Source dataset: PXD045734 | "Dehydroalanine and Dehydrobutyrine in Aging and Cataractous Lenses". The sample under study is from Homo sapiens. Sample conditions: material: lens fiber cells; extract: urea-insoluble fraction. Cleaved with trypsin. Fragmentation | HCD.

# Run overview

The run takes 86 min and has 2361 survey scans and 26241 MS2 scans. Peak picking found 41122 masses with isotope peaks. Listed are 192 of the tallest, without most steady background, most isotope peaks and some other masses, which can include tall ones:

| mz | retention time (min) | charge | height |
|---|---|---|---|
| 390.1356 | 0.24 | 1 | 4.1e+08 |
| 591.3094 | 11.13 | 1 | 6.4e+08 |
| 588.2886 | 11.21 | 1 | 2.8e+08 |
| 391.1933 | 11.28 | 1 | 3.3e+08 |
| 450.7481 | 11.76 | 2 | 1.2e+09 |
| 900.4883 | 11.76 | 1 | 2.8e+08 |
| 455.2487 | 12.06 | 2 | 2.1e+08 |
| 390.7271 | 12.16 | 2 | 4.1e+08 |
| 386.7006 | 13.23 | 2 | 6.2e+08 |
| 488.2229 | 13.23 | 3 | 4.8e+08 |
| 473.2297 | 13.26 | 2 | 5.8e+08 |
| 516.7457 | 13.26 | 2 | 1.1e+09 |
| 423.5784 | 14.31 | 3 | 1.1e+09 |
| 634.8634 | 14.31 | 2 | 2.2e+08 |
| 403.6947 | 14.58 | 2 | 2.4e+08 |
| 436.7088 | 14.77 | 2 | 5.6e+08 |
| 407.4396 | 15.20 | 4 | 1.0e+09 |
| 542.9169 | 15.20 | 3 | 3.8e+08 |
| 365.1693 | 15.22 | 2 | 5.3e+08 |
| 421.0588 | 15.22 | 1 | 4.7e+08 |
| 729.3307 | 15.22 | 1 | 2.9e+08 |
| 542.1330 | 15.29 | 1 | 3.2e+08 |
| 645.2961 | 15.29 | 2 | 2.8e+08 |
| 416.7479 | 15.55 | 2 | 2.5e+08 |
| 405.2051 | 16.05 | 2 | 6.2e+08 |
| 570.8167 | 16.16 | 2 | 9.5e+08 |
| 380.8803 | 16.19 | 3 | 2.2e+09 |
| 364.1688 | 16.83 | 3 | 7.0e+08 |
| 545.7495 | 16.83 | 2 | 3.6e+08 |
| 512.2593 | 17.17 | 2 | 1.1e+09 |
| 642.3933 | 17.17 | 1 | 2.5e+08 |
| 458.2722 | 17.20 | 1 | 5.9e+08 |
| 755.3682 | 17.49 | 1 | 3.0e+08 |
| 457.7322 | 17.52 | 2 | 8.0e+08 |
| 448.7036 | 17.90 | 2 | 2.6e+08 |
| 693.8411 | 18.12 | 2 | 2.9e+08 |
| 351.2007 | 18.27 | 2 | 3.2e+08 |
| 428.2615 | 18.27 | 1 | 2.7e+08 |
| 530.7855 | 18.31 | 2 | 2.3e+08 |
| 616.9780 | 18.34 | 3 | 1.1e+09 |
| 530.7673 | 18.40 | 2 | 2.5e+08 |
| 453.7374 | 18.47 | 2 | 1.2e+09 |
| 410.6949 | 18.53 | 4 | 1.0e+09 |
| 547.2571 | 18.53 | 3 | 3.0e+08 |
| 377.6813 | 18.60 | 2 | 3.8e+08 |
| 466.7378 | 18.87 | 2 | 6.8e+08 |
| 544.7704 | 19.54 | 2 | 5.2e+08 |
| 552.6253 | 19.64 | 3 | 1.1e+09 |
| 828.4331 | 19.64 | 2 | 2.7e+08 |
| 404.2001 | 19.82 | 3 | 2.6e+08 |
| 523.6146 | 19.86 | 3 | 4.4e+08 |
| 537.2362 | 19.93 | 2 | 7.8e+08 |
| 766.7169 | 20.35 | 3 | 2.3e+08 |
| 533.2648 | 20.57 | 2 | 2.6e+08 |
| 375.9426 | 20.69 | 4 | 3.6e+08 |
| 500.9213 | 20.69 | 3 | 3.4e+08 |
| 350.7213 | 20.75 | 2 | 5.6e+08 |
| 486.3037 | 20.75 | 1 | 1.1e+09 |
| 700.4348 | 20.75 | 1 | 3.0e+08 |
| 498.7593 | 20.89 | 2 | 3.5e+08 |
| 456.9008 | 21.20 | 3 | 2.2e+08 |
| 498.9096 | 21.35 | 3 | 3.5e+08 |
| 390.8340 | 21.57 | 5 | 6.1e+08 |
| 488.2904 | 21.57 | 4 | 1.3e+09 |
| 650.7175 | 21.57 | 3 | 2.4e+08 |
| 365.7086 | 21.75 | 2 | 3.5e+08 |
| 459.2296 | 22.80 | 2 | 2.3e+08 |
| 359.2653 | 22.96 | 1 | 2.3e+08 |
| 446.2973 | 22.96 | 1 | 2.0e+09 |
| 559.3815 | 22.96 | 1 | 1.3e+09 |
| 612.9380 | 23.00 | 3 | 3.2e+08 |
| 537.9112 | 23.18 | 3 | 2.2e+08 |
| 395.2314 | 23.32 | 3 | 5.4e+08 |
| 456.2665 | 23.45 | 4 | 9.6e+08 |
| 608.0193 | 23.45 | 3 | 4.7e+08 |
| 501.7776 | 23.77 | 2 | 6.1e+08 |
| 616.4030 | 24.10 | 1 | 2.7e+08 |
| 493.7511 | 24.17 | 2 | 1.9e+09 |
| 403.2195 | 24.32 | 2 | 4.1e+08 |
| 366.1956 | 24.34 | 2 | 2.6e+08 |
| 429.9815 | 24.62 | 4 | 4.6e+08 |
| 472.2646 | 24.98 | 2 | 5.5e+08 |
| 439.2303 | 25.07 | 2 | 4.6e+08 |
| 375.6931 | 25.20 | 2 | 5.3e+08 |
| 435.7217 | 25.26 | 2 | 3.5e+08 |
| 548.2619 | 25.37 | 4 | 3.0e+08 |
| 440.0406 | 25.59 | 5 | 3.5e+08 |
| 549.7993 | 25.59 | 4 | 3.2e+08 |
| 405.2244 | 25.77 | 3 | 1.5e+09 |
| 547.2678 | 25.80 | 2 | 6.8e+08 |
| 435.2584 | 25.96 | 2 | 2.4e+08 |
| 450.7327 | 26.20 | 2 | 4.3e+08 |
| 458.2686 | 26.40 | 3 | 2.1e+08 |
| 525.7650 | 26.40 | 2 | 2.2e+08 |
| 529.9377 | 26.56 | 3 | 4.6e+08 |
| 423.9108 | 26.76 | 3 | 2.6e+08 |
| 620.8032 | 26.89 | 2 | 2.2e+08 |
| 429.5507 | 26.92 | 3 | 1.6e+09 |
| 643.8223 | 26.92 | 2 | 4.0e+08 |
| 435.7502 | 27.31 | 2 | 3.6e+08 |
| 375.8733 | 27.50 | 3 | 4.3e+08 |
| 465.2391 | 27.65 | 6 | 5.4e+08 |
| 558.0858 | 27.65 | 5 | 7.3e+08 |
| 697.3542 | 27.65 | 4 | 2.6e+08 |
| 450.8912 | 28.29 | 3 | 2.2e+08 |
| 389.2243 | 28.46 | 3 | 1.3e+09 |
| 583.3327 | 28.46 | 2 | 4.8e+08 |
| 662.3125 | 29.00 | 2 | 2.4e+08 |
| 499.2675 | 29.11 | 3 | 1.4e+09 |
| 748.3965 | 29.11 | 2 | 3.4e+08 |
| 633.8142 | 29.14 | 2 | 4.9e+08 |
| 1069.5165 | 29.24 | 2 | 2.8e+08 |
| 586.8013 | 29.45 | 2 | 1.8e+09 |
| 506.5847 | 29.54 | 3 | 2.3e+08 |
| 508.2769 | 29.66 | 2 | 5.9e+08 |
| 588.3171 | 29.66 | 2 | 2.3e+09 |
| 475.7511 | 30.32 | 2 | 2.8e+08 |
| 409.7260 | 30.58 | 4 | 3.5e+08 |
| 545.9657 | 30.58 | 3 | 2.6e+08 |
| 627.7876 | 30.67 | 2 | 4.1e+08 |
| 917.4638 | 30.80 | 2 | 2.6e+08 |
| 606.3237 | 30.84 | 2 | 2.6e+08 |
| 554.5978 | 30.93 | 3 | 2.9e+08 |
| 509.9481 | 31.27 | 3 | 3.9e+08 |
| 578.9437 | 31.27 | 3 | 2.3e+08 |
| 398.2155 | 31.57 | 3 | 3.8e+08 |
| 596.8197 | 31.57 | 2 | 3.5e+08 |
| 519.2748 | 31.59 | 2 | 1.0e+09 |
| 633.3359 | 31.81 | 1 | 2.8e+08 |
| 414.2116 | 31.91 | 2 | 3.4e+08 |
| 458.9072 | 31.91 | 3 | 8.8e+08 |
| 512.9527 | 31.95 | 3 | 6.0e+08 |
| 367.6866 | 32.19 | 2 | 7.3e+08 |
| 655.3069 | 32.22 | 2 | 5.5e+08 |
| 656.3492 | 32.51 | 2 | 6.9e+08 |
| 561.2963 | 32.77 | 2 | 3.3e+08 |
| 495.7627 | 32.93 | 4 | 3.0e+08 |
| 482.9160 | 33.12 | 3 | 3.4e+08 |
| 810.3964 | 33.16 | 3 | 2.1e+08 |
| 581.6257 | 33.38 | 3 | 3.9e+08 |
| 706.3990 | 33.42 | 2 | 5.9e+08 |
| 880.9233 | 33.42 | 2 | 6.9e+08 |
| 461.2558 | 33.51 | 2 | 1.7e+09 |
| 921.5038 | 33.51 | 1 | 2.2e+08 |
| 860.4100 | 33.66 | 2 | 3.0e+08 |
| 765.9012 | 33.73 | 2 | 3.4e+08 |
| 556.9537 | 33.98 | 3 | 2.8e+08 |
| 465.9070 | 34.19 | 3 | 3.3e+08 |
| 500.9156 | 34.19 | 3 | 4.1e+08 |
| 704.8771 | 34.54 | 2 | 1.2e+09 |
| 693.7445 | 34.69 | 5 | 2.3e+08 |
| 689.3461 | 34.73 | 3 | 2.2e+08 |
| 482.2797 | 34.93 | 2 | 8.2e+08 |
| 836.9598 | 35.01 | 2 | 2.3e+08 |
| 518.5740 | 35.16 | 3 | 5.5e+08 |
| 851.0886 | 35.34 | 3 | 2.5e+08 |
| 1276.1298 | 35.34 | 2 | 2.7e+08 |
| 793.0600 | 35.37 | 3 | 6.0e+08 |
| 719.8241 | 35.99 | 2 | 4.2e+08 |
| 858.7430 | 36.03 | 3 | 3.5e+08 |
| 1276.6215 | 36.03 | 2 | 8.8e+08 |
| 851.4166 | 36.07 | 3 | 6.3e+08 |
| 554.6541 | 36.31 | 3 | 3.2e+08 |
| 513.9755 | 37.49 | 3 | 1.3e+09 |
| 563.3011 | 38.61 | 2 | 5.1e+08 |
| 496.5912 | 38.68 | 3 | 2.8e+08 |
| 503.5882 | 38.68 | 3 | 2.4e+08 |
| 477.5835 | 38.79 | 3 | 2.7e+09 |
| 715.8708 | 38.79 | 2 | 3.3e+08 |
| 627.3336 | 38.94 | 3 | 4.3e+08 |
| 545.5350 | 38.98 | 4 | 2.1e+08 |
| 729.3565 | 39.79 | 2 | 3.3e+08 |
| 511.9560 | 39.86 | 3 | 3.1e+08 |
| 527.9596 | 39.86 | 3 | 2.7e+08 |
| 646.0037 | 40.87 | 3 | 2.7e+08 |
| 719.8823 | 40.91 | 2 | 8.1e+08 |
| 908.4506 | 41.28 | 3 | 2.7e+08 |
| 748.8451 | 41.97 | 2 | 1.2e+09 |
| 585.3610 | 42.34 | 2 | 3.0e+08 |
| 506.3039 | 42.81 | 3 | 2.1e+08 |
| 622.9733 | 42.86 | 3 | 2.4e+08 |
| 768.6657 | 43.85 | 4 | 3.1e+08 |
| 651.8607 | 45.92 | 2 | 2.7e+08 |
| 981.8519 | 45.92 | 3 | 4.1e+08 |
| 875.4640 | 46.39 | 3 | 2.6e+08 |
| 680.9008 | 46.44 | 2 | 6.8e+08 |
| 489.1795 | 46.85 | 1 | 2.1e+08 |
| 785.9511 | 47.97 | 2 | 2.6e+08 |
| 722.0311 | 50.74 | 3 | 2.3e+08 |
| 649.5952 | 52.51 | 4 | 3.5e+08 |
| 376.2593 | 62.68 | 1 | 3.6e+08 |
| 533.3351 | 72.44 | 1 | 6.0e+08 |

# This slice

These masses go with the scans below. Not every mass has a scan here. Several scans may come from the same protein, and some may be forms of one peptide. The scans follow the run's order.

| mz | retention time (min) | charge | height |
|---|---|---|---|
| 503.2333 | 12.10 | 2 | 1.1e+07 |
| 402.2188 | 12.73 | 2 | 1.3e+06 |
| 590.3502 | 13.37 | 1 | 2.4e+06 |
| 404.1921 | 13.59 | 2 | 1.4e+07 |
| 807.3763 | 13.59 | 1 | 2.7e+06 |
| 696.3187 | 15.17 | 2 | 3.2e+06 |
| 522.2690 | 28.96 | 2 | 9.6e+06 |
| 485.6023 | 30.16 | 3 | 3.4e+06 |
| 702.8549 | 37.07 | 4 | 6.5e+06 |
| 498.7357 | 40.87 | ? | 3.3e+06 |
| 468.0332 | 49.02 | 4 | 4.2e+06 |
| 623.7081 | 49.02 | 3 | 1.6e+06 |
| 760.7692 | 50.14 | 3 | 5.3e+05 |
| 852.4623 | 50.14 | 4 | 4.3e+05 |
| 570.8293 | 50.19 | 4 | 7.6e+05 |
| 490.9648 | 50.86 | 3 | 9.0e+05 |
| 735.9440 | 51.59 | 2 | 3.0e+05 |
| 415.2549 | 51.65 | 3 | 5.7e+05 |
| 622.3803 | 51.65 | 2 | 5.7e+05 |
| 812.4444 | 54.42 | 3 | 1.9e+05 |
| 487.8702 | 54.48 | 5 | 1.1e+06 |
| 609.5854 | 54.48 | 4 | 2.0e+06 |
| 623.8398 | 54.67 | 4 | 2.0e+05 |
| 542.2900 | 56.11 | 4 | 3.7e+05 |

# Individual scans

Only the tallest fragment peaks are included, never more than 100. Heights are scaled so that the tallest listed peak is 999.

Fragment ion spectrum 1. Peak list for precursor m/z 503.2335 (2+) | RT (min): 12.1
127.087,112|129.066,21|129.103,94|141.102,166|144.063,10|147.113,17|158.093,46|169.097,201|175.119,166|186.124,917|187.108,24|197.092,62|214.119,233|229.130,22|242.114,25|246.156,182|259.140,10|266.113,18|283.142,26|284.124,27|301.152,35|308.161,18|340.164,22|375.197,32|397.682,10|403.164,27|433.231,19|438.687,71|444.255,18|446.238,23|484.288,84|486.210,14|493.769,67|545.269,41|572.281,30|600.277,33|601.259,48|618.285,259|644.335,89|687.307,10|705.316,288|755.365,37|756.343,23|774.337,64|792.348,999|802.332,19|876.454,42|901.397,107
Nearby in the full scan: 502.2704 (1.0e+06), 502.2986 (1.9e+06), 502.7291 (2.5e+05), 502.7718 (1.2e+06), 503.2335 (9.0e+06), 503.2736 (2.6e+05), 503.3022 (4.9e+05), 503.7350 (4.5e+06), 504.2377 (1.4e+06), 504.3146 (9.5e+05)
First choice: NVSSDGAEAR
Match confidence: secure
From: Splicing regulator ARVCF (ARVCF, O00192)
Marked peaks:
129.066: internal-GA
158.093: y1-NH3
169.097: internal-VS-H2O
175.119: y1
186.124: a2
187.108: internal-VS
197.092: b2-NH3
214.119: b2
229.130: y2-NH3
246.156: y2
283.142: b3-H2O
284.124: b3-NH3
301.152: b3
375.197: y3
446.238: y4
600.277: y6-H2O
601.259: y6-NH3
618.285: y6
687.307: y7-H2O
705.316: y7
774.337: y8-H2O
792.348: y8

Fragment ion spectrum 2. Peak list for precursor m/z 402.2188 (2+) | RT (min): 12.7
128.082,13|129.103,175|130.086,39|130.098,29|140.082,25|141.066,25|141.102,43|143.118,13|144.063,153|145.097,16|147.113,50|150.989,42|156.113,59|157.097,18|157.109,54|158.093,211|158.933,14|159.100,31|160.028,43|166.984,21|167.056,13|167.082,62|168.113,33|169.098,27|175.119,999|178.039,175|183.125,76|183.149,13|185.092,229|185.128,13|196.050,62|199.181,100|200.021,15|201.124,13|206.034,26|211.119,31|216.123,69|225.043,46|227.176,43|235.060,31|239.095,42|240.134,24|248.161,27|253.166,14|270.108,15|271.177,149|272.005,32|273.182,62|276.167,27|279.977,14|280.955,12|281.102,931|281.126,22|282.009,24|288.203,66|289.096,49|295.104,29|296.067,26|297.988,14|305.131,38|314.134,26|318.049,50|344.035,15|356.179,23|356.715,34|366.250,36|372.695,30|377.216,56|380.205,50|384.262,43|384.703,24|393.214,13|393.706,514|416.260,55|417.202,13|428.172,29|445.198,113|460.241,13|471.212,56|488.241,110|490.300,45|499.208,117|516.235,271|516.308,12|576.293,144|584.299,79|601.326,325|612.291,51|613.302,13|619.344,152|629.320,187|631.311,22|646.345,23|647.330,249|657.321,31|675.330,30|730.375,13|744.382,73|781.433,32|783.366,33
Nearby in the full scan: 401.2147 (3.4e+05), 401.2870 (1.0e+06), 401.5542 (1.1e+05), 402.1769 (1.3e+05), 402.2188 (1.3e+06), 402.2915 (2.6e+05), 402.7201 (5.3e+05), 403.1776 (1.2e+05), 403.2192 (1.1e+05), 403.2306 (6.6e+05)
First choice: RAC[+57.0215]GALR
Match confidence: secure
From: Splicing regulator ARVCF (ARVCF, O00192)
Marked peaks:
157.109: y1-H2O
158.093: y1-NH3
175.119: y1
185.128: internal-AL
211.119: b2-NH3
271.177: y2-NH3
288.203: y2
289.096: internal-AC[+57.0215]G
393.214: p-H2O++
393.706: p-NH3++
416.260: y4
417.202: a4
428.172: b4-NH3
445.198: b4
488.241: a5
499.208: b5-NH3
516.235: b5
576.293: y5
601.326: a6
612.291: b6-NH3
629.320: b6
647.330: y6

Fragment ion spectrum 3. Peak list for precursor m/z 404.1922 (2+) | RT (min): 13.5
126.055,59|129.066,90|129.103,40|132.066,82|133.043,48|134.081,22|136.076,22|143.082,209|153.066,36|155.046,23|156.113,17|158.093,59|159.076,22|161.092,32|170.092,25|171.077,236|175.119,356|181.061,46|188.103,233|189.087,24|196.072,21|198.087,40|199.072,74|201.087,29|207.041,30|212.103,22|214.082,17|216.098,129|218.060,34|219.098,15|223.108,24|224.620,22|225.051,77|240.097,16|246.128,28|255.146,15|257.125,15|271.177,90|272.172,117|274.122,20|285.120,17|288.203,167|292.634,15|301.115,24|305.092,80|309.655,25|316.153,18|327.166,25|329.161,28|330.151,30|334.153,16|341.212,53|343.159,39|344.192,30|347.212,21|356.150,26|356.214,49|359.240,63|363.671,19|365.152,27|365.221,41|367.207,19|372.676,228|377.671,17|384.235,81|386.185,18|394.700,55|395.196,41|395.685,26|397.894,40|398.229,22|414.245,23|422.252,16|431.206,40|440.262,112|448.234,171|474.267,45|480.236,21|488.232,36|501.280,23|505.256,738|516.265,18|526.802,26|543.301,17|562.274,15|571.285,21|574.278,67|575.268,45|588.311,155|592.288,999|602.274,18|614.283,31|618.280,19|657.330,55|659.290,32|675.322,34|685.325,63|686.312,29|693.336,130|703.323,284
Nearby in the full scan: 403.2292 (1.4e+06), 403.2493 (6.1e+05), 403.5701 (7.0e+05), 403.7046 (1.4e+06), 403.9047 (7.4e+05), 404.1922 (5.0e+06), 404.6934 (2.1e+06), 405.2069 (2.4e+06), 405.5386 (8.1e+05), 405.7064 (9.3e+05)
First choice: NTSGC[+57.0215]LR
Match confidence: secure
From: Splicing regulator ARVCF (ARVCF, O00192)
Marked peaks:
133.043: C(cam) immonium
158.093: y1-NH3
161.092: internal-TS-CO
171.077: internal-TS-H2O
175.119: y1
188.103: a2
189.087: internal-TS
198.087: b2-H2O
199.072: b2-NH3
216.098: b2
218.060: internal-GC[+57.0215]
246.128: internal-C[+57.0215]L-CO
271.177: y2-NH3
274.122: internal-C[+57.0215]L
285.120: b3-H2O
288.203: y2
305.092: internal-SGC[+57.0215]
431.206: y3-NH3
448.234: y3
488.232: y4-NH3
505.256: y4
574.278: y5-H2O
592.288: y5
675.322: y6-H2O
693.336: y6

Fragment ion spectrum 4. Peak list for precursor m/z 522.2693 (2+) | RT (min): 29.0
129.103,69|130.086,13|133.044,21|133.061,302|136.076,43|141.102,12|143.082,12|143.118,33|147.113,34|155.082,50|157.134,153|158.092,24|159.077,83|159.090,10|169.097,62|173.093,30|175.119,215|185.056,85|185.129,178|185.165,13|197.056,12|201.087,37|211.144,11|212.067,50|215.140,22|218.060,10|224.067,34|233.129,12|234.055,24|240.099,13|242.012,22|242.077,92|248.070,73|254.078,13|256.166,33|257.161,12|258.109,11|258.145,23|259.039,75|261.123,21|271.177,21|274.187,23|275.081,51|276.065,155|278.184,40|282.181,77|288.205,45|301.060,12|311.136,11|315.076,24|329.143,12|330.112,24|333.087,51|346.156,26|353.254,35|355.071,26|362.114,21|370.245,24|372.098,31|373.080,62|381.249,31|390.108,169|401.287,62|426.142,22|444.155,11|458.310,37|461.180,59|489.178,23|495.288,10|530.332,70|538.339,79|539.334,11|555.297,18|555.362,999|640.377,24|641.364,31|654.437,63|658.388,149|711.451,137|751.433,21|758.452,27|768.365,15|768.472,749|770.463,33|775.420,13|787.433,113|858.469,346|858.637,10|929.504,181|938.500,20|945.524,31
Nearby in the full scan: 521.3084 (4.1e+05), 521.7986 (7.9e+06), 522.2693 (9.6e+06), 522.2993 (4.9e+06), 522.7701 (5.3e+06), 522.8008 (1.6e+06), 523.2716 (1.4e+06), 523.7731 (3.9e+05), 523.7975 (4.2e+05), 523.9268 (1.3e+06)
First choice: DC[+57.0215]GGVPALVR
Match confidence: secure
From: Splicing regulator ARVCF (ARVCF, O00192)
Marked peaks:
133.044: C(cam) immonium
141.102: internal-PA-CO
158.092: y1-NH3
169.097: internal-PA
175.119: y1
218.060: internal-C[+57.0215]G
248.070: a2
257.161: y2-NH3
274.187: y2
275.081: internal-C[+57.0215]GG
276.065: b2
278.184: y5++
282.181: internal-PAL
315.076: b3-H2O
333.087: b3
362.114: a4
370.245: y3-NH3
372.098: b4-H2O
381.249: internal-VPAL
390.108: b4
458.310: y4
461.180: a5
489.178: b5
538.339: y5-NH3
555.362: y5
654.437: y6
711.451: y7
768.472: y8
Further peaks fit a co-eluting peptide: LAAEQELIR (2+, m/z 521.80): b2 185.129, b3 256.166, y2 288.205, y3 401.287, y4 530.332, y5 658.388, y6 787.433, y7 858.469, y8 929.504

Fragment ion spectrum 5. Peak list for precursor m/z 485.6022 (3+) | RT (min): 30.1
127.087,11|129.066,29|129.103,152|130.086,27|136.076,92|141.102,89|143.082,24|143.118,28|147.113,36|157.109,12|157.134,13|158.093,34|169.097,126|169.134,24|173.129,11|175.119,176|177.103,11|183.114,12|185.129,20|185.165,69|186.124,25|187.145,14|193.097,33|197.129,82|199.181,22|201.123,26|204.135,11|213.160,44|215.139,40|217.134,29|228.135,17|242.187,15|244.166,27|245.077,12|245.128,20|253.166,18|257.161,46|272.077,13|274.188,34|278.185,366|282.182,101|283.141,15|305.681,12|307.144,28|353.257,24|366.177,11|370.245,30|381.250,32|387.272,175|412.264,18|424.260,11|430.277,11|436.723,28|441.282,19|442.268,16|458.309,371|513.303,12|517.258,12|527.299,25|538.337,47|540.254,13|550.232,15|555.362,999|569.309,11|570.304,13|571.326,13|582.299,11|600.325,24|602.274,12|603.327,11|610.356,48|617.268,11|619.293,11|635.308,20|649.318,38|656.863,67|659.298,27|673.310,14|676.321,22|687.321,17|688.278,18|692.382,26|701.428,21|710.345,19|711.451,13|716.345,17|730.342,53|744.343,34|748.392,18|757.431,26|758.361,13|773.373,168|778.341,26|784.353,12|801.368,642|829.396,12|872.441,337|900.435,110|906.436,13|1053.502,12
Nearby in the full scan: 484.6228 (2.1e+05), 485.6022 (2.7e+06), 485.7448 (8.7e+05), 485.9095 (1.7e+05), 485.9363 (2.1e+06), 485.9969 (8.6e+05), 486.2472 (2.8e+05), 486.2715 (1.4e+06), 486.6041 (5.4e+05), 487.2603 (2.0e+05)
Relative to scan 4, this peptide measures about 411.26 Da heavier. Recurring here: that scan's y1, y2, y4, y5, y5++ and y7. Shifted by that mass: that scan's b2 to 687.321 (b6 here), b3 to 744.343 (b7 here), b4 to 801.368 (b8 here), b5 to 900.435 (b9 here).
First choice: AAIRDC[+57.0215]GGVPALVR
Match confidence: secure
From: Splicing regulator ARVCF (ARVCF, O00192)
Marked peaks:
141.102: internal-PA-CO
143.082: b2
157.109: y1-H2O
157.134: internal-AI-CO
158.093: y1-NH3
169.097: internal-PA
169.134: internal-VP-CO
175.119: y1
185.129: internal-AI
185.165: internal-LV-CO
197.129: internal-VP
213.160: internal-LV
257.161: y2-NH3
274.188: y2
278.185: y5++
282.182: internal-PAL
370.245: y3-NH3
381.250: internal-VPAL
387.272: y3
412.264: b4
441.282: y4-NH3
458.309: y4
527.299: b5
538.337: y5-NH3
555.362: y5
582.299: b12-H2O++
600.325: y11++
656.863: y12++
687.321: b6
692.382: y13++
711.451: y7
744.343: b7
773.373: a8
801.368: b8
872.441: a9
900.435: b9

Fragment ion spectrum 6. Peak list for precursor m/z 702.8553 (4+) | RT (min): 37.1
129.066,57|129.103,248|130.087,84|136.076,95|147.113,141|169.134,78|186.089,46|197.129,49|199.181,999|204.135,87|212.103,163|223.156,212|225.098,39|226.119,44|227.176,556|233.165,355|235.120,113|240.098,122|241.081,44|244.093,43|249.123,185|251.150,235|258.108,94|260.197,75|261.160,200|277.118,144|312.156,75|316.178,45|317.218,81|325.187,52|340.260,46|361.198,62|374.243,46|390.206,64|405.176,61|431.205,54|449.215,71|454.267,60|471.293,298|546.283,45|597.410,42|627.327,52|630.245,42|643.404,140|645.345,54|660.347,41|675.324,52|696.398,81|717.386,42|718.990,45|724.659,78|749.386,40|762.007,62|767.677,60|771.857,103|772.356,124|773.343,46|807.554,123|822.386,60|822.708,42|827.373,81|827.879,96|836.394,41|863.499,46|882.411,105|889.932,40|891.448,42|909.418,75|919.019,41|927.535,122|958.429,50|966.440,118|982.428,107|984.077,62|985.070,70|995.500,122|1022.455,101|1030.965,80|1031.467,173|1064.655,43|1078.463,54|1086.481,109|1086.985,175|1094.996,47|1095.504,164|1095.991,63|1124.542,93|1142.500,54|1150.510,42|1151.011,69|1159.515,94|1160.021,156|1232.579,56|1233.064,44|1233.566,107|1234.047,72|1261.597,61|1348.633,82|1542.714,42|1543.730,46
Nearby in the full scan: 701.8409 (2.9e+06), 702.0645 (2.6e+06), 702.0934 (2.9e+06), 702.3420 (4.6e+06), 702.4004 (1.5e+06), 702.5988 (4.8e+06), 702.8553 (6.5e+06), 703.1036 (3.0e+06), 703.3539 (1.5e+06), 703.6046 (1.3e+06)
First choice: HPVDPVKANAAAYLQHLC[+57.0215]FENEGVK picked at isotope +1
Match confidence: probable
From: Splicing regulator ARVCF (ARVCF, O00192)
Marked peaks:
129.103: y1-H2O
130.087: y1-NH3
136.076: Y immonium
147.113: y1
235.120: b2
316.178: b3-H2O
431.205: b4-H2O
449.215: b4
546.283: y5
627.327: b6-H2O
645.345: b6
675.324: y6
822.386: y7
889.932: y15++
982.428: y8
1095.504: y9
1232.579: y10

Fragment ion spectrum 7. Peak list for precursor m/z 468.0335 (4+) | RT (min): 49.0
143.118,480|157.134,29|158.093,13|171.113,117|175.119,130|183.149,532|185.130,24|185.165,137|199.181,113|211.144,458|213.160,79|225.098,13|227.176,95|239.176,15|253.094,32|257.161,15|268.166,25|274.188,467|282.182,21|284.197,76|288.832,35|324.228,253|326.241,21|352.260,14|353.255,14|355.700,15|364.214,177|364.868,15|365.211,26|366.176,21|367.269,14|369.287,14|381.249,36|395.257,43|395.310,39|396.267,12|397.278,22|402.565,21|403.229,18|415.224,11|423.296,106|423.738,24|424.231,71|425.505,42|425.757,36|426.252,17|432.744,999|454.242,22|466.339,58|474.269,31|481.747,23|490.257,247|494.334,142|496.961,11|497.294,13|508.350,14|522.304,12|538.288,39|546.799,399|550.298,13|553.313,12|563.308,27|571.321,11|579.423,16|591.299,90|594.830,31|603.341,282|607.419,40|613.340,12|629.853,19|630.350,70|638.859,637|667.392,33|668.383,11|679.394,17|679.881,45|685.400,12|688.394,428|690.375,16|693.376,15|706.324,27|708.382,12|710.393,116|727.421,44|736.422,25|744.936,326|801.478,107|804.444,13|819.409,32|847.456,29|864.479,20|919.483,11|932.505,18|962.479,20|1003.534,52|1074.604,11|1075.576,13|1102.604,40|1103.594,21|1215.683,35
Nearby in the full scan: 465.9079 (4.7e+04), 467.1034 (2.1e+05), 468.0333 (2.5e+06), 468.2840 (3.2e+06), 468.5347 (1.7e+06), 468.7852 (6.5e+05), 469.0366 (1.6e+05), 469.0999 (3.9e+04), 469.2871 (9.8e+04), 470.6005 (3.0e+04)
First choice: GLPLLVALLDHPRAEVR
Match confidence: secure
From: Splicing regulator ARVCF (ARVCF, O00192)
Marked peaks:
143.118: a2
157.134: internal-AL-CO
158.093: y1-NH3
171.113: b2
175.119: y1
183.149: internal-LP-CO
185.130: internal-AL
185.165: internal-LV-CO
199.181: internal-LL-CO
211.144: internal-LP
213.160: internal-LV
225.098: internal-DH-CO
227.176: internal-LL
253.094: internal-DH
257.161: y2-NH3
268.166: b3
274.188: y2
284.197: internal-LVA
288.832: y7+++
324.228: internal-LPL
326.241: internal-LLV
353.255: a4
355.700: y6-NH3++
364.214: y6++
364.868: y9+++
366.176: internal-LDH
381.249: b4
397.278: internal-LLVA
402.565: y10+++
403.229: y3
423.296: internal-PLLV
423.738: y7-H2O++
424.231: y7-NH3++
425.505: y15++++
425.757: y15++++ 13C
432.744: y7++
454.242: internal-PRAE
466.339: a5
474.269: y4
481.747: y8-NH3++
490.257: y8++
494.334: b5
496.961: y13+++
497.294: y13+++ 13C
538.288: y9-NH3++
546.799: y9++
553.313: internal-PRAEV
594.830: y10-NH3++
603.341: y10++
607.419: internal-PLLVAL
613.340: y5-NH3
629.853: y11-H2O++
630.350: y11-NH3++
638.859: y11++
679.394: y12-H2O++
679.881: y12-NH3++
688.394: y12++
710.393: y6-NH3
727.421: y6
736.422: y13-NH3++
744.936: y13++
801.478: y14++
847.456: y7-NH3
864.479: y7
962.479: y8-NH3

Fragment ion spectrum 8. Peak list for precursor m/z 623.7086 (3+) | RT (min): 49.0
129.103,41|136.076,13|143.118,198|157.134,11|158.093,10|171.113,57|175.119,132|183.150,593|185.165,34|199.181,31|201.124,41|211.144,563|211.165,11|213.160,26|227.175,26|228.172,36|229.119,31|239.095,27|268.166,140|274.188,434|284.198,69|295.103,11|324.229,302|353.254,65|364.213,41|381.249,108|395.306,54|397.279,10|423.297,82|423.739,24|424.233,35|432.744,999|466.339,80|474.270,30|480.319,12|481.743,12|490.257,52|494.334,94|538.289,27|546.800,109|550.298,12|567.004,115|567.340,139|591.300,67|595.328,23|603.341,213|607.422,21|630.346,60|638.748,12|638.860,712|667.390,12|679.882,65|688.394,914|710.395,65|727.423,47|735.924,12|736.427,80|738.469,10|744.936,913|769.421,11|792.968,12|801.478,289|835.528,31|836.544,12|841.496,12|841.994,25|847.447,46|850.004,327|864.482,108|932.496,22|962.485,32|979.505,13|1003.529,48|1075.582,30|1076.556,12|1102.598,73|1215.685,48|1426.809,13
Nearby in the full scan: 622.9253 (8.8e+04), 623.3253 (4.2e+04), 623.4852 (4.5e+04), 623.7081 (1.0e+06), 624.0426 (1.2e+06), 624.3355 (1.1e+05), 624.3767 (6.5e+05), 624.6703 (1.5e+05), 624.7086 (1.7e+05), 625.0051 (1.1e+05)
Same neutral mass as scan 7, in a different charge state and at about the same time. Shared peaks include scan 7's y7++, y8++, y9++, y10++, y11++, y12++, y13++ and y14++.
First choice: GLPLLVALLDHPRAEVR
Match confidence: secure
From: Splicing regulator ARVCF (ARVCF, O00192)
Marked peaks:
143.118: a2
158.093: y1-NH3
171.113: b2
175.119: y1
183.150: internal-LP-CO
185.165: internal-LV-CO
199.181: internal-LL-CO
201.124: internal-LD-CO
211.144: internal-LP
213.160: internal-LV
227.175: internal-LL
229.119: internal-LD
268.166: b3
274.188: y2
284.198: internal-LVA
324.229: internal-LPL
353.254: a4
364.213: y6++
381.249: b4
397.279: internal-LLVA
423.297: internal-PLLV
423.739: y7-H2O++
424.233: y7-NH3++
432.744: y7++
466.339: a5
474.270: y4
481.743: y8-NH3++
490.257: y8++
494.334: b5
538.289: y9-NH3++
546.800: y9++
567.004: y15+++
567.340: y15+++ 13C
603.341: y10++
607.422: internal-PLLVAL
630.346: y11-NH3++
638.860: y11++
679.882: y12-NH3++
688.394: y12++
710.395: y6-NH3
727.423: y6
735.924: y13-H2O++
736.427: y13-NH3++
744.936: y13++
792.968: y14-NH3++
801.478: y14++
841.496: y15-NH3++
841.994: y15-NH3++ 13C
847.447: y7-NH3
850.004: y15++
864.482: y7
962.485: y8-NH3
979.505: y8

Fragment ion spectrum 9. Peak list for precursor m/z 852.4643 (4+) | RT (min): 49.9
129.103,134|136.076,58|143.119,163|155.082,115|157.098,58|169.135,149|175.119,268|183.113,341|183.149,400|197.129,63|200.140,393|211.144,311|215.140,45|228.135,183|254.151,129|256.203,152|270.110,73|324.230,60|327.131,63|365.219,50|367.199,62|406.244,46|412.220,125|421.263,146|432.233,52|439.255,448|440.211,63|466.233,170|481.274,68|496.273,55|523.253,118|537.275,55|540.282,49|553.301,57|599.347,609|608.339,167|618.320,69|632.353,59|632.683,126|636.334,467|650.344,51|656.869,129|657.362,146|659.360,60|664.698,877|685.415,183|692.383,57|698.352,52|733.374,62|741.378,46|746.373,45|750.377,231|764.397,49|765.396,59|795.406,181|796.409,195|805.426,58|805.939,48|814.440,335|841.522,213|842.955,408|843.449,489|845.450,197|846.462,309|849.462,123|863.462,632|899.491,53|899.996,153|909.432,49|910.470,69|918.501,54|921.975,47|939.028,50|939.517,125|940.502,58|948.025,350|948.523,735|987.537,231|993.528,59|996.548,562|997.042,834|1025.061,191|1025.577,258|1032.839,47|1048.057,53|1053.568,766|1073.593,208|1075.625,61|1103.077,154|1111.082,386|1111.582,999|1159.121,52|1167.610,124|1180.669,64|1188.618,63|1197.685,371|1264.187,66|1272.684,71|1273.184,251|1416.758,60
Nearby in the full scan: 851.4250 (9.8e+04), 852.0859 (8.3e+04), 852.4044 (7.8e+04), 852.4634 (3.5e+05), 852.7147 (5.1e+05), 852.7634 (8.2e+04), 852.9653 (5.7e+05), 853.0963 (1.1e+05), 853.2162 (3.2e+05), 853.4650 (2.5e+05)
First choice: QVPVGPDGLPLLDGGPPLGPFADGALDRHFLLR
Match confidence: secure
From: Splicing regulator ARVCF (ARVCF, O00192)
Marked peaks:
129.103: internal-VG-CO
155.082: internal-GP
157.098: internal-VG
169.135: internal-VP-CO
175.119: y1
183.149: internal-LP-CO
197.129: internal-VP
200.140: a2
211.144: internal-LP
228.135: b2
254.151: internal-PVG
270.110: internal-GPD
324.230: internal-LPL
327.131: internal-GPDG
365.219: internal-GPPL
406.244: b4-H2O
421.263: y6++
439.255: internal-PLLD
466.233: internal-PVGPD
481.274: b5
523.253: internal-PVGPDG
553.301: internal-PLLDGG
599.347: y10++
632.353: y17+++
632.683: y17+++ 13C
656.869: y11++
664.698: y18+++
685.415: y5
692.383: y12++
750.377: b8
805.426: y14-H2O++
805.939: y14-NH3++
814.440: y14++
841.522: y6
842.955: y15++
843.449: y15++ 13C
845.450: b9-H2O
863.462: b9
899.491: y16++
939.028: y17-H2O++
939.517: y7-NH3
948.025: y17++
948.523: y17++ 13C
987.537: y18-H2O++
996.548: y18++
997.042: y18++ 13C
1025.061: y19++
1053.568: y20++
1073.593: b11
1111.082: y21++
1111.582: y21++ 13C
1159.121: y22-NH3++
1167.610: y22++
1180.669: y10-NH3
1197.685: y10
1264.187: y24-NH3++
1272.684: y24++

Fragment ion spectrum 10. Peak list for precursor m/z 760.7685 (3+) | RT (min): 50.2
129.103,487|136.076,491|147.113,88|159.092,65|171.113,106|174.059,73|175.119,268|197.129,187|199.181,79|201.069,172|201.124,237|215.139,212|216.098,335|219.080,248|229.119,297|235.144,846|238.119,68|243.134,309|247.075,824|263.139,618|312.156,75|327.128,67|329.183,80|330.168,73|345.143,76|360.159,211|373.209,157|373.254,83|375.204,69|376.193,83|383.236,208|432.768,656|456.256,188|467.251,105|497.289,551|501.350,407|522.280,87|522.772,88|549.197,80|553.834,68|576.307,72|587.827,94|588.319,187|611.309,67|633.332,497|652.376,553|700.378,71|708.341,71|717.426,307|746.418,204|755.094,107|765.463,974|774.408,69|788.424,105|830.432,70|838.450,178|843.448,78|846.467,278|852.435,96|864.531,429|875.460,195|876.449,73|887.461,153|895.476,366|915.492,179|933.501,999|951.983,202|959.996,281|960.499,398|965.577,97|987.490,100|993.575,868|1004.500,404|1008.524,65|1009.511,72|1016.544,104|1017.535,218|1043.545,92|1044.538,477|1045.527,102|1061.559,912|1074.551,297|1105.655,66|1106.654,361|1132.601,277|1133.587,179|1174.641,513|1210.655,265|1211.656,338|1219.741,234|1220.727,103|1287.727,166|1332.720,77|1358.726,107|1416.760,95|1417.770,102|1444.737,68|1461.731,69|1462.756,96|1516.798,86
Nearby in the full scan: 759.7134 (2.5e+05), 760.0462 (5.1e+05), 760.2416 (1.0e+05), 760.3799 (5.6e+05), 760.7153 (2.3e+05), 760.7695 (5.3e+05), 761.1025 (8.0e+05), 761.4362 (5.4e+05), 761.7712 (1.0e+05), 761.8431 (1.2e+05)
First choice: ERGLPVLVELLQSETDKVVR
Match confidence: secure
From: Splicing regulator ARVCF (ARVCF, O00192)
Marked peaks:
171.113: internal-GL
175.119: y1
197.129: internal-PV
201.124: internal-VE-CO
215.139: internal-EL-CO
216.098: internal-QS
229.119: internal-VE
243.134: internal-EL
327.128: internal-QSE-H2O
329.183: internal-LQS
345.143: internal-QSE
373.254: y3
383.236: b7++
432.768: b8++
456.256: b4
467.251: y8++
497.289: b9++
501.350: y4
522.280: y9-H2O++
522.772: y9-NH3++
553.834: b10++
587.827: y10++
652.376: b6
700.378: y12-NH3++
717.426: y6
755.094: p-NH3+++
765.463: b7
846.467: y7
864.531: b8
915.492: y8-H2O
933.501: y8
965.577: a9
993.575: b9
1043.545: y9-H2O
1044.538: y9-NH3
1061.559: y9
1106.654: b10
1174.641: y10
1219.741: b11
1287.727: y11
1416.760: y12
1417.770: y12 13C

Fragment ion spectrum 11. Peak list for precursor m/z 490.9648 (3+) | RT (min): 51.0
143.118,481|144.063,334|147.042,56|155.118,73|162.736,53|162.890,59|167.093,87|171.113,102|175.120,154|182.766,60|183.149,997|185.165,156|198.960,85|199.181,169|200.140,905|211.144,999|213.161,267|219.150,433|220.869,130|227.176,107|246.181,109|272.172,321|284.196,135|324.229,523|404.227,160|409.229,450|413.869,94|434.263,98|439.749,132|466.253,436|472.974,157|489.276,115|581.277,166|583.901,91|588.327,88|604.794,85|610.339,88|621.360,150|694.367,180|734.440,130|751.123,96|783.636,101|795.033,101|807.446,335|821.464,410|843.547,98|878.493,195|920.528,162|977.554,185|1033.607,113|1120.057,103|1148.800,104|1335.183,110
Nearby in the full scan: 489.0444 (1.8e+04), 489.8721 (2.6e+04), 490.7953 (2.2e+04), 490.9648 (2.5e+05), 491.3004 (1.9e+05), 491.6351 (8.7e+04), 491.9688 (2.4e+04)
Compared with scan 8, the neutral mass is about 398.23 Da lighter. Recurring here: scan 8's b2 and y1. Shifted by that mass, divided by the ion's charge: that scan's y7 to 466.253 (y3 here), y8 to 581.277 (y4 here), y10++ to 404.227 (y6++ here), y11++ to 439.749 (y7++ here), y12++ to 489.276 (y8++ here).
First choice: GLPLLVALLDH[+57.0215]PR
Match confidence: favoured
Close rivals: GLPLLVALLD[+57.0215]HPR (outside chance)
The doubt is over which residue is modified.
From: Splicing regulator ARVCF (ARVCF, O00192), if the peptide is right
Marked peaks, assuming the first:
143.118: a2
171.113: b2
175.120: y1
272.172: y2
284.196: internal-LVA
324.229: internal-LPL
404.227: y6++
434.263: y11+++
439.749: y7++
466.253: y3
489.276: y8++
581.277: y4
694.367: y5
807.446: y6
878.493: y7
977.554: y8

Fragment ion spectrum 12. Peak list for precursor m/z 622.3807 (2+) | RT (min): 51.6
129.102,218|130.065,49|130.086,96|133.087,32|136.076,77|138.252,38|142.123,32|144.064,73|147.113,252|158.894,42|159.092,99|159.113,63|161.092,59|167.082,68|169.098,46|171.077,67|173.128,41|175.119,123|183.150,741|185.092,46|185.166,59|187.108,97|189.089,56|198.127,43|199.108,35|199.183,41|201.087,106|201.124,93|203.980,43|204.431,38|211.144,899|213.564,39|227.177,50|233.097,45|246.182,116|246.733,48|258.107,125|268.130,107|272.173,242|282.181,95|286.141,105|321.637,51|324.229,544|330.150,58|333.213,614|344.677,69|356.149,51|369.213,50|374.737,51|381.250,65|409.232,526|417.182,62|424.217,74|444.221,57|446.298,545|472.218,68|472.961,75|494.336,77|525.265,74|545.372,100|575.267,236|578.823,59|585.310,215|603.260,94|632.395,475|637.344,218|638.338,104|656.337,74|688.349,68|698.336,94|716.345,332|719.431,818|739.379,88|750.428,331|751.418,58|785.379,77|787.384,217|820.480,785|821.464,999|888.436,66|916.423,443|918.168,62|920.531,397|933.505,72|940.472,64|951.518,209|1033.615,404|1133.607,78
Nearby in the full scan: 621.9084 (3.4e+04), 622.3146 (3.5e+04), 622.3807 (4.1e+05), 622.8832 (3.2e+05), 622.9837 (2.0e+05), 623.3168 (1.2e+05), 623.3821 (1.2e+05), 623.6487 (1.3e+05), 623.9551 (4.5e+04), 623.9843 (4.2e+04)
First choice: PLLVALLDHPR
Match confidence: secure
From: Splicing regulator ARVCF (ARVCF, O00192)
Marked peaks:
175.119: y1
183.150: a2
211.144: b2
272.173: y2
324.229: b3
409.232: y3
494.336: b5
637.344: y5
750.428: y6
821.464: y7
920.531: y8
1033.615: y9

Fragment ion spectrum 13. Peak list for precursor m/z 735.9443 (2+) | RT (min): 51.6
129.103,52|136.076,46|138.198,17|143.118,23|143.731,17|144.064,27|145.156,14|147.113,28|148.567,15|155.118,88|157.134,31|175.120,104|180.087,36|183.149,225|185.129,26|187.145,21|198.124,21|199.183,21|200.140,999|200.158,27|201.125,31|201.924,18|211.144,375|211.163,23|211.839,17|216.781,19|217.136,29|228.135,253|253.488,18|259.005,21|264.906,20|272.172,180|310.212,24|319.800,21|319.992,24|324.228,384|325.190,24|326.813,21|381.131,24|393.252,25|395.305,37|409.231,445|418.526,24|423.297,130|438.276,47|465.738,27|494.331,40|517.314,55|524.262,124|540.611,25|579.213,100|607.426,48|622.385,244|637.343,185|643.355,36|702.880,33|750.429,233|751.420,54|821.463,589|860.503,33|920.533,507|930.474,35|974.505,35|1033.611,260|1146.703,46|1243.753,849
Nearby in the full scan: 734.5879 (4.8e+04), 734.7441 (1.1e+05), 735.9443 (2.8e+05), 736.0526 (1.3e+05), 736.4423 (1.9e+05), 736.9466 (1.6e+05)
Compared with scan 12, this peptide measures about 227.13 Da heavier. Shared peaks include scan 12's y1, y2, y3, y5, y6, y7, y8 and y9. Moved by the same mass: scan 12's b2 to 438.276 (b4 here).
First choice: [+57.0215]-GLPLLVALLDHPR
Match confidence: uncertain
From: Splicing regulator ARVCF (ARVCF, O00192), if the peptide is right
Marked peaks:
157.134: internal-AL-CO
175.120: y1
183.149: internal-LP-CO
185.129: internal-AL
200.140: a2
211.144: internal-LP
228.135: b2
272.172: y2
324.228: internal-LPL
325.190: b3
409.231: y3
423.297: internal-PLLV
438.276: b4
517.314: y9++
524.262: y4
622.385: y11++
637.343: y5
750.429: y6
821.463: y7
920.533: y8
1033.611: y9
1146.703: y10
1243.753: y11

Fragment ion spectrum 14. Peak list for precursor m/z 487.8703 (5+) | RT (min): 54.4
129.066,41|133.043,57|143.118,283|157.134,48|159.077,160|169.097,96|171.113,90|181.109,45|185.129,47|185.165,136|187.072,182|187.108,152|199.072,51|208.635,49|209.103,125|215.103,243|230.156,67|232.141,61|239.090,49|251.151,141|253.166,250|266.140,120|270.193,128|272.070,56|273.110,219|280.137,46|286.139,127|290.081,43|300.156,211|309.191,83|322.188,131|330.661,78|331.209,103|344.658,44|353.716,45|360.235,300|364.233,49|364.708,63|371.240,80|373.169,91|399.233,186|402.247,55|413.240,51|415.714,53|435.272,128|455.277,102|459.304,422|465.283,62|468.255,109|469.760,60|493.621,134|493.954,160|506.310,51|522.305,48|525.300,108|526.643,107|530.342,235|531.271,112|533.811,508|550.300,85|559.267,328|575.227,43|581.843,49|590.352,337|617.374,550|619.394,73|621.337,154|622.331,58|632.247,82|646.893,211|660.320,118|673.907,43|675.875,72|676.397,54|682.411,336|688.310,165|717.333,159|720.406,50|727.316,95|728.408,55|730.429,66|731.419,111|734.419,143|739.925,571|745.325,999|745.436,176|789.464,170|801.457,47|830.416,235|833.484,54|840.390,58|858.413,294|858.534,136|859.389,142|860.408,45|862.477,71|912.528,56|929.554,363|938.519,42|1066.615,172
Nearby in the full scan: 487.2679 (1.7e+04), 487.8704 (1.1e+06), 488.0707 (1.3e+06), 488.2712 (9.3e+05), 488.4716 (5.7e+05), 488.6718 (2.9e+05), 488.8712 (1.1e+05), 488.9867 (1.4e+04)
First choice: LREC[+57.0215]EGLVDALLHALQSAVGRK
Match confidence: secure
From: Splicing regulator ARVCF (ARVCF, O00192)
Marked peaks:
133.043: C(cam) immonium
143.118: internal-GL-CO
157.134: internal-AL-CO
159.077: internal-SA
171.113: internal-GL
181.109: internal-HA-CO
185.129: internal-AL
187.072: internal-EG
187.108: internal-VD-CO
209.103: internal-HA
215.103: internal-VD
230.156: y4++
251.151: internal-LH
253.166: b2-NH3
270.193: b2
272.070: internal-EC[+57.0215]-H2O
280.137: b4++
286.139: internal-VDA
290.081: internal-EC[+57.0215]
300.156: internal-EGL
309.191: y6++
322.188: internal-LHA
344.658: b5++
360.235: y3
364.233: internal-LLH
364.708: y7-NH3++
371.240: a3
373.169: b6++
399.233: b3
413.240: internal-DALL
435.272: internal-ALLH
455.277: y13+++
459.304: y4
465.283: y9++
493.621: y14+++
493.954: y14+++ 13C
525.300: y10-NH3++
526.643: y15+++
530.342: y5
531.271: a4
533.811: y10++
559.267: b4
575.227: internal-REC[+57.0215]E
581.843: y11-NH3++
590.352: y11++
617.374: y6
646.893: y12++
673.907: y13-NH3++
682.411: y13++
688.310: b5
717.333: a6
727.316: b6-H2O
728.408: y7-NH3
731.419: y14-NH3++
739.925: y14++
745.325: b6
745.436: y7
789.464: y15++
830.416: a7
858.413: b7
912.528: y9-NH3
929.554: y9
1066.615: y10

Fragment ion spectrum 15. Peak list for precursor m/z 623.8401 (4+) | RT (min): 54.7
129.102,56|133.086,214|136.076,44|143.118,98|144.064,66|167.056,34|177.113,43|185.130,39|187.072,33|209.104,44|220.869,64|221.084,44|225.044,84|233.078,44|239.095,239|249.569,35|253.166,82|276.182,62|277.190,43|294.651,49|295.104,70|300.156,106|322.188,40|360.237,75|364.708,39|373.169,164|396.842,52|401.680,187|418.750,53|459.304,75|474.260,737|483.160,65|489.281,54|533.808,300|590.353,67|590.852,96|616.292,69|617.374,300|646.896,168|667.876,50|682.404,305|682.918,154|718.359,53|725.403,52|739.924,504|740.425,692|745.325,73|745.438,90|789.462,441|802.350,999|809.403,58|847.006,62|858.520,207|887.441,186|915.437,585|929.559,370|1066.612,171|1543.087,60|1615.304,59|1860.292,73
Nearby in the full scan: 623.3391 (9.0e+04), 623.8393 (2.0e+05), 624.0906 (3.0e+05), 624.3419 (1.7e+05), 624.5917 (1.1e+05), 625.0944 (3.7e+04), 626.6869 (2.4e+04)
Against scan 14, this peptide measures about 57.02 Da heavier. Recurring here: scan 14's y9, y10, y10++, y11++, y12++, y13++, y14++ and y15++. Moved by the same mass, divided by the ion's charge: that scan's b4 to 616.292, b5 to 745.325, b5++ to 373.169, b6 to 802.350, b6++ to 401.680.
First choice: [+57.0215]-LREC[+57.0215]EGLVDALLHALQSAVGRK
Match confidence: uncertain
Close rivals: LRE[+57.0215]C[+57.0215]EGLVDALLHALQSAVGRK (outside chance)
The doubt is over which residue is modified.
From: Splicing regulator ARVCF (ARVCF, O00192), if the peptide is right
Marked peaks, assuming the first:
129.102: y1-H2O
143.118: a1
185.130: internal-AL
187.072: internal-EG
209.104: internal-HA
300.156: internal-EGL
322.188: internal-LHA
360.237: y3
364.708: y7-NH3++
373.169: b5++
401.680: b6++
459.304: y4
533.808: y10++
590.353: y11++
590.852: y11++ 13C
616.292: b4
617.374: y6
646.896: y12++
682.404: y13++
739.924: y14++
740.425: y14++ 13C
745.325: b5
745.438: y7
789.462: y15++
802.350: b6
809.403: b14-NH3++
858.520: y8
887.441: a7
915.437: b7
929.559: y9
1066.612: y10

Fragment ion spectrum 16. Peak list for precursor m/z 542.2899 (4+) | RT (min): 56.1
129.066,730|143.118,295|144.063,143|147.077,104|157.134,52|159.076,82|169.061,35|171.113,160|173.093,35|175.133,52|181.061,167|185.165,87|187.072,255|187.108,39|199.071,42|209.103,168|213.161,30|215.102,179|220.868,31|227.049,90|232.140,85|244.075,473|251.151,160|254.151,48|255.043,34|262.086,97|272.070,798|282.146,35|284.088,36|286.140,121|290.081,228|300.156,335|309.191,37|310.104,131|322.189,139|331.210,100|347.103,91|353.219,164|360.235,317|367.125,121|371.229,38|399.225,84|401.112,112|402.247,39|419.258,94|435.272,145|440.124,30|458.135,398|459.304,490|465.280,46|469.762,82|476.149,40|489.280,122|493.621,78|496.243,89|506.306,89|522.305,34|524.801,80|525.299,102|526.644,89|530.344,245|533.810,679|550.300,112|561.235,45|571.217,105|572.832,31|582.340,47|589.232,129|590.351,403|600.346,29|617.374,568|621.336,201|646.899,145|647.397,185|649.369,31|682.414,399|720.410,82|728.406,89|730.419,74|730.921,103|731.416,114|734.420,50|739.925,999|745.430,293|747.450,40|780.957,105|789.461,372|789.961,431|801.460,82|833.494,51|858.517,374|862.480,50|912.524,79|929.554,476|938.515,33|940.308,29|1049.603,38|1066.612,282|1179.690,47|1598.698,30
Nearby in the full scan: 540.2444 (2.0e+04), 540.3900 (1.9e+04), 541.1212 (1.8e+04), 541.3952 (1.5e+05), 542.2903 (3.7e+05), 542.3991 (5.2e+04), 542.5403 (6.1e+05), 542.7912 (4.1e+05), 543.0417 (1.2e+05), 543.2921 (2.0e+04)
Compared with scan 14, this peptide measures about 269.18 Da lighter. Recurring here: scan 14's y10++, y11++, y12++, y13++, y14++, y14+++, y15++ and y15+++. Moved by the same mass: that scan's b4 to 290.081 (b2 here), b6 to 476.149 (b4 here), b7 to 589.232 (b5 here).
First choice: EC[+57.0215]EGLVDALLHALQSAVGRK
Match confidence: secure
From: Splicing regulator ARVCF (ARVCF, O00192)
Marked peaks:
143.118: internal-GL-CO
159.076: internal-SA
169.061: internal-EG-H2O
171.113: internal-GL
185.165: internal-LV-CO
187.072: internal-EG
187.108: internal-VD-CO
209.103: internal-HA
213.161: internal-LV
215.102: internal-VD
251.151: internal-LH
262.086: a2
272.070: b2-H2O
282.146: internal-EGL-H2O
286.140: internal-VDA
290.081: b2
300.156: internal-EGL
309.191: y6++
322.189: internal-LHA
347.103: internal-C[+57.0215]EG
360.235: y3
399.225: internal-EGLV
401.112: b3-H2O
435.272: internal-ALLH
458.135: b4-H2O
459.304: y4
465.280: y9++
476.149: b4
493.621: y14+++
524.801: y10-H2O++
525.299: y10-NH3++
526.644: y15+++
530.344: y5
533.810: y10++
561.235: a5
571.217: b5-H2O
589.232: b5
590.351: y11++
600.346: y6-NH3
617.374: y6
646.899: y12++
647.397: y12++ 13C
682.414: y13++
728.406: y7-NH3
730.921: y14-H2O++
731.416: y14-NH3++
739.925: y14++
745.430: y7
789.461: y15++
789.961: y15++ 13C
858.517: y8
912.524: y9-NH3
929.554: y9
1066.612: y10
1179.690: y11

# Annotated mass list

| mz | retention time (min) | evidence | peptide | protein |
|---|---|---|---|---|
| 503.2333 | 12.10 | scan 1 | NVSSDGAEAR | ARVCF |
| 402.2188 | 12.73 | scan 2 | RAC[+57.0215]GALR | ARVCF |
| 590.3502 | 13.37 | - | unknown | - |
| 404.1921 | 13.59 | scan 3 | NTSGC[+57.0215]LR | ARVCF |
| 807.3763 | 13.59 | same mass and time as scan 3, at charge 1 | NTSGC[+57.0215]LR | ARVCF |
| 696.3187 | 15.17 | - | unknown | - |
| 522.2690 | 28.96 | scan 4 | DC[+57.0215]GGVPALVR | ARVCF |
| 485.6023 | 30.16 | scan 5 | AAIRDC[+57.0215]GGVPALVR | ARVCF |
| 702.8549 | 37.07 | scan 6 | HPVDPVKANAAAYLQHLC[+57.0215]FENEGVK picked at isotope +1 | ARVCF |
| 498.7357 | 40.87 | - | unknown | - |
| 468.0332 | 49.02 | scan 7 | GLPLLVALLDHPRAEVR | ARVCF |
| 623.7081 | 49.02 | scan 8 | GLPLLVALLDHPRAEVR | ARVCF |
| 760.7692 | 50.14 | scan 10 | ERGLPVLVELLQSETDKVVR | ARVCF |
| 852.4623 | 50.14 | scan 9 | QVPVGPDGLPLLDGGPPLGPFADGALDRHFLLR | ARVCF |
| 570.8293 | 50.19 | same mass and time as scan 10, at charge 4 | ERGLPVLVELLQSETDKVVR | ARVCF |
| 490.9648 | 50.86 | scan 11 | GLPLLVALLDH[+57.0215]PR (uncertain) | ARVCF, if the peptide is right |
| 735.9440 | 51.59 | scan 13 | [+57.0215]-GLPLLVALLDHPR (uncertain) | ARVCF, if the peptide is right |
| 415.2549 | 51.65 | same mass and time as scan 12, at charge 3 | PLLVALLDHPR | ARVCF |
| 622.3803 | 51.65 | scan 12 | PLLVALLDHPR | ARVCF |
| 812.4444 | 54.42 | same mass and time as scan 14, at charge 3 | LREC[+57.0215]EGLVDALLHALQSAVGRK | ARVCF |
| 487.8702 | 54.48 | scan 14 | LREC[+57.0215]EGLVDALLHALQSAVGRK | ARVCF |
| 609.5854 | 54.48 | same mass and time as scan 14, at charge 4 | LREC[+57.0215]EGLVDALLHALQSAVGRK | ARVCF |
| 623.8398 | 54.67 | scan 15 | [+57.0215]-LREC[+57.0215]EGLVDALLHALQSAVGRK (uncertain) | ARVCF, if the peptide is right |
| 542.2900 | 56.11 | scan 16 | EC[+57.0215]EGLVDALLHALQSAVGRK | ARVCF |

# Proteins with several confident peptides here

- Scans 1, 2, 3, 4, 5, 6, 7, 8, 9, 10, 12, 14 and 16: 12 peptides of Splicing regulator ARVCF (ARVCF, O00192). These scans cover residues 138-170, 369-393, 401-417, 419-425, 437-450, 521-537, 540-561 and 708-727 of its 962 residues. Scans 11, 13 and 15 may belong here too.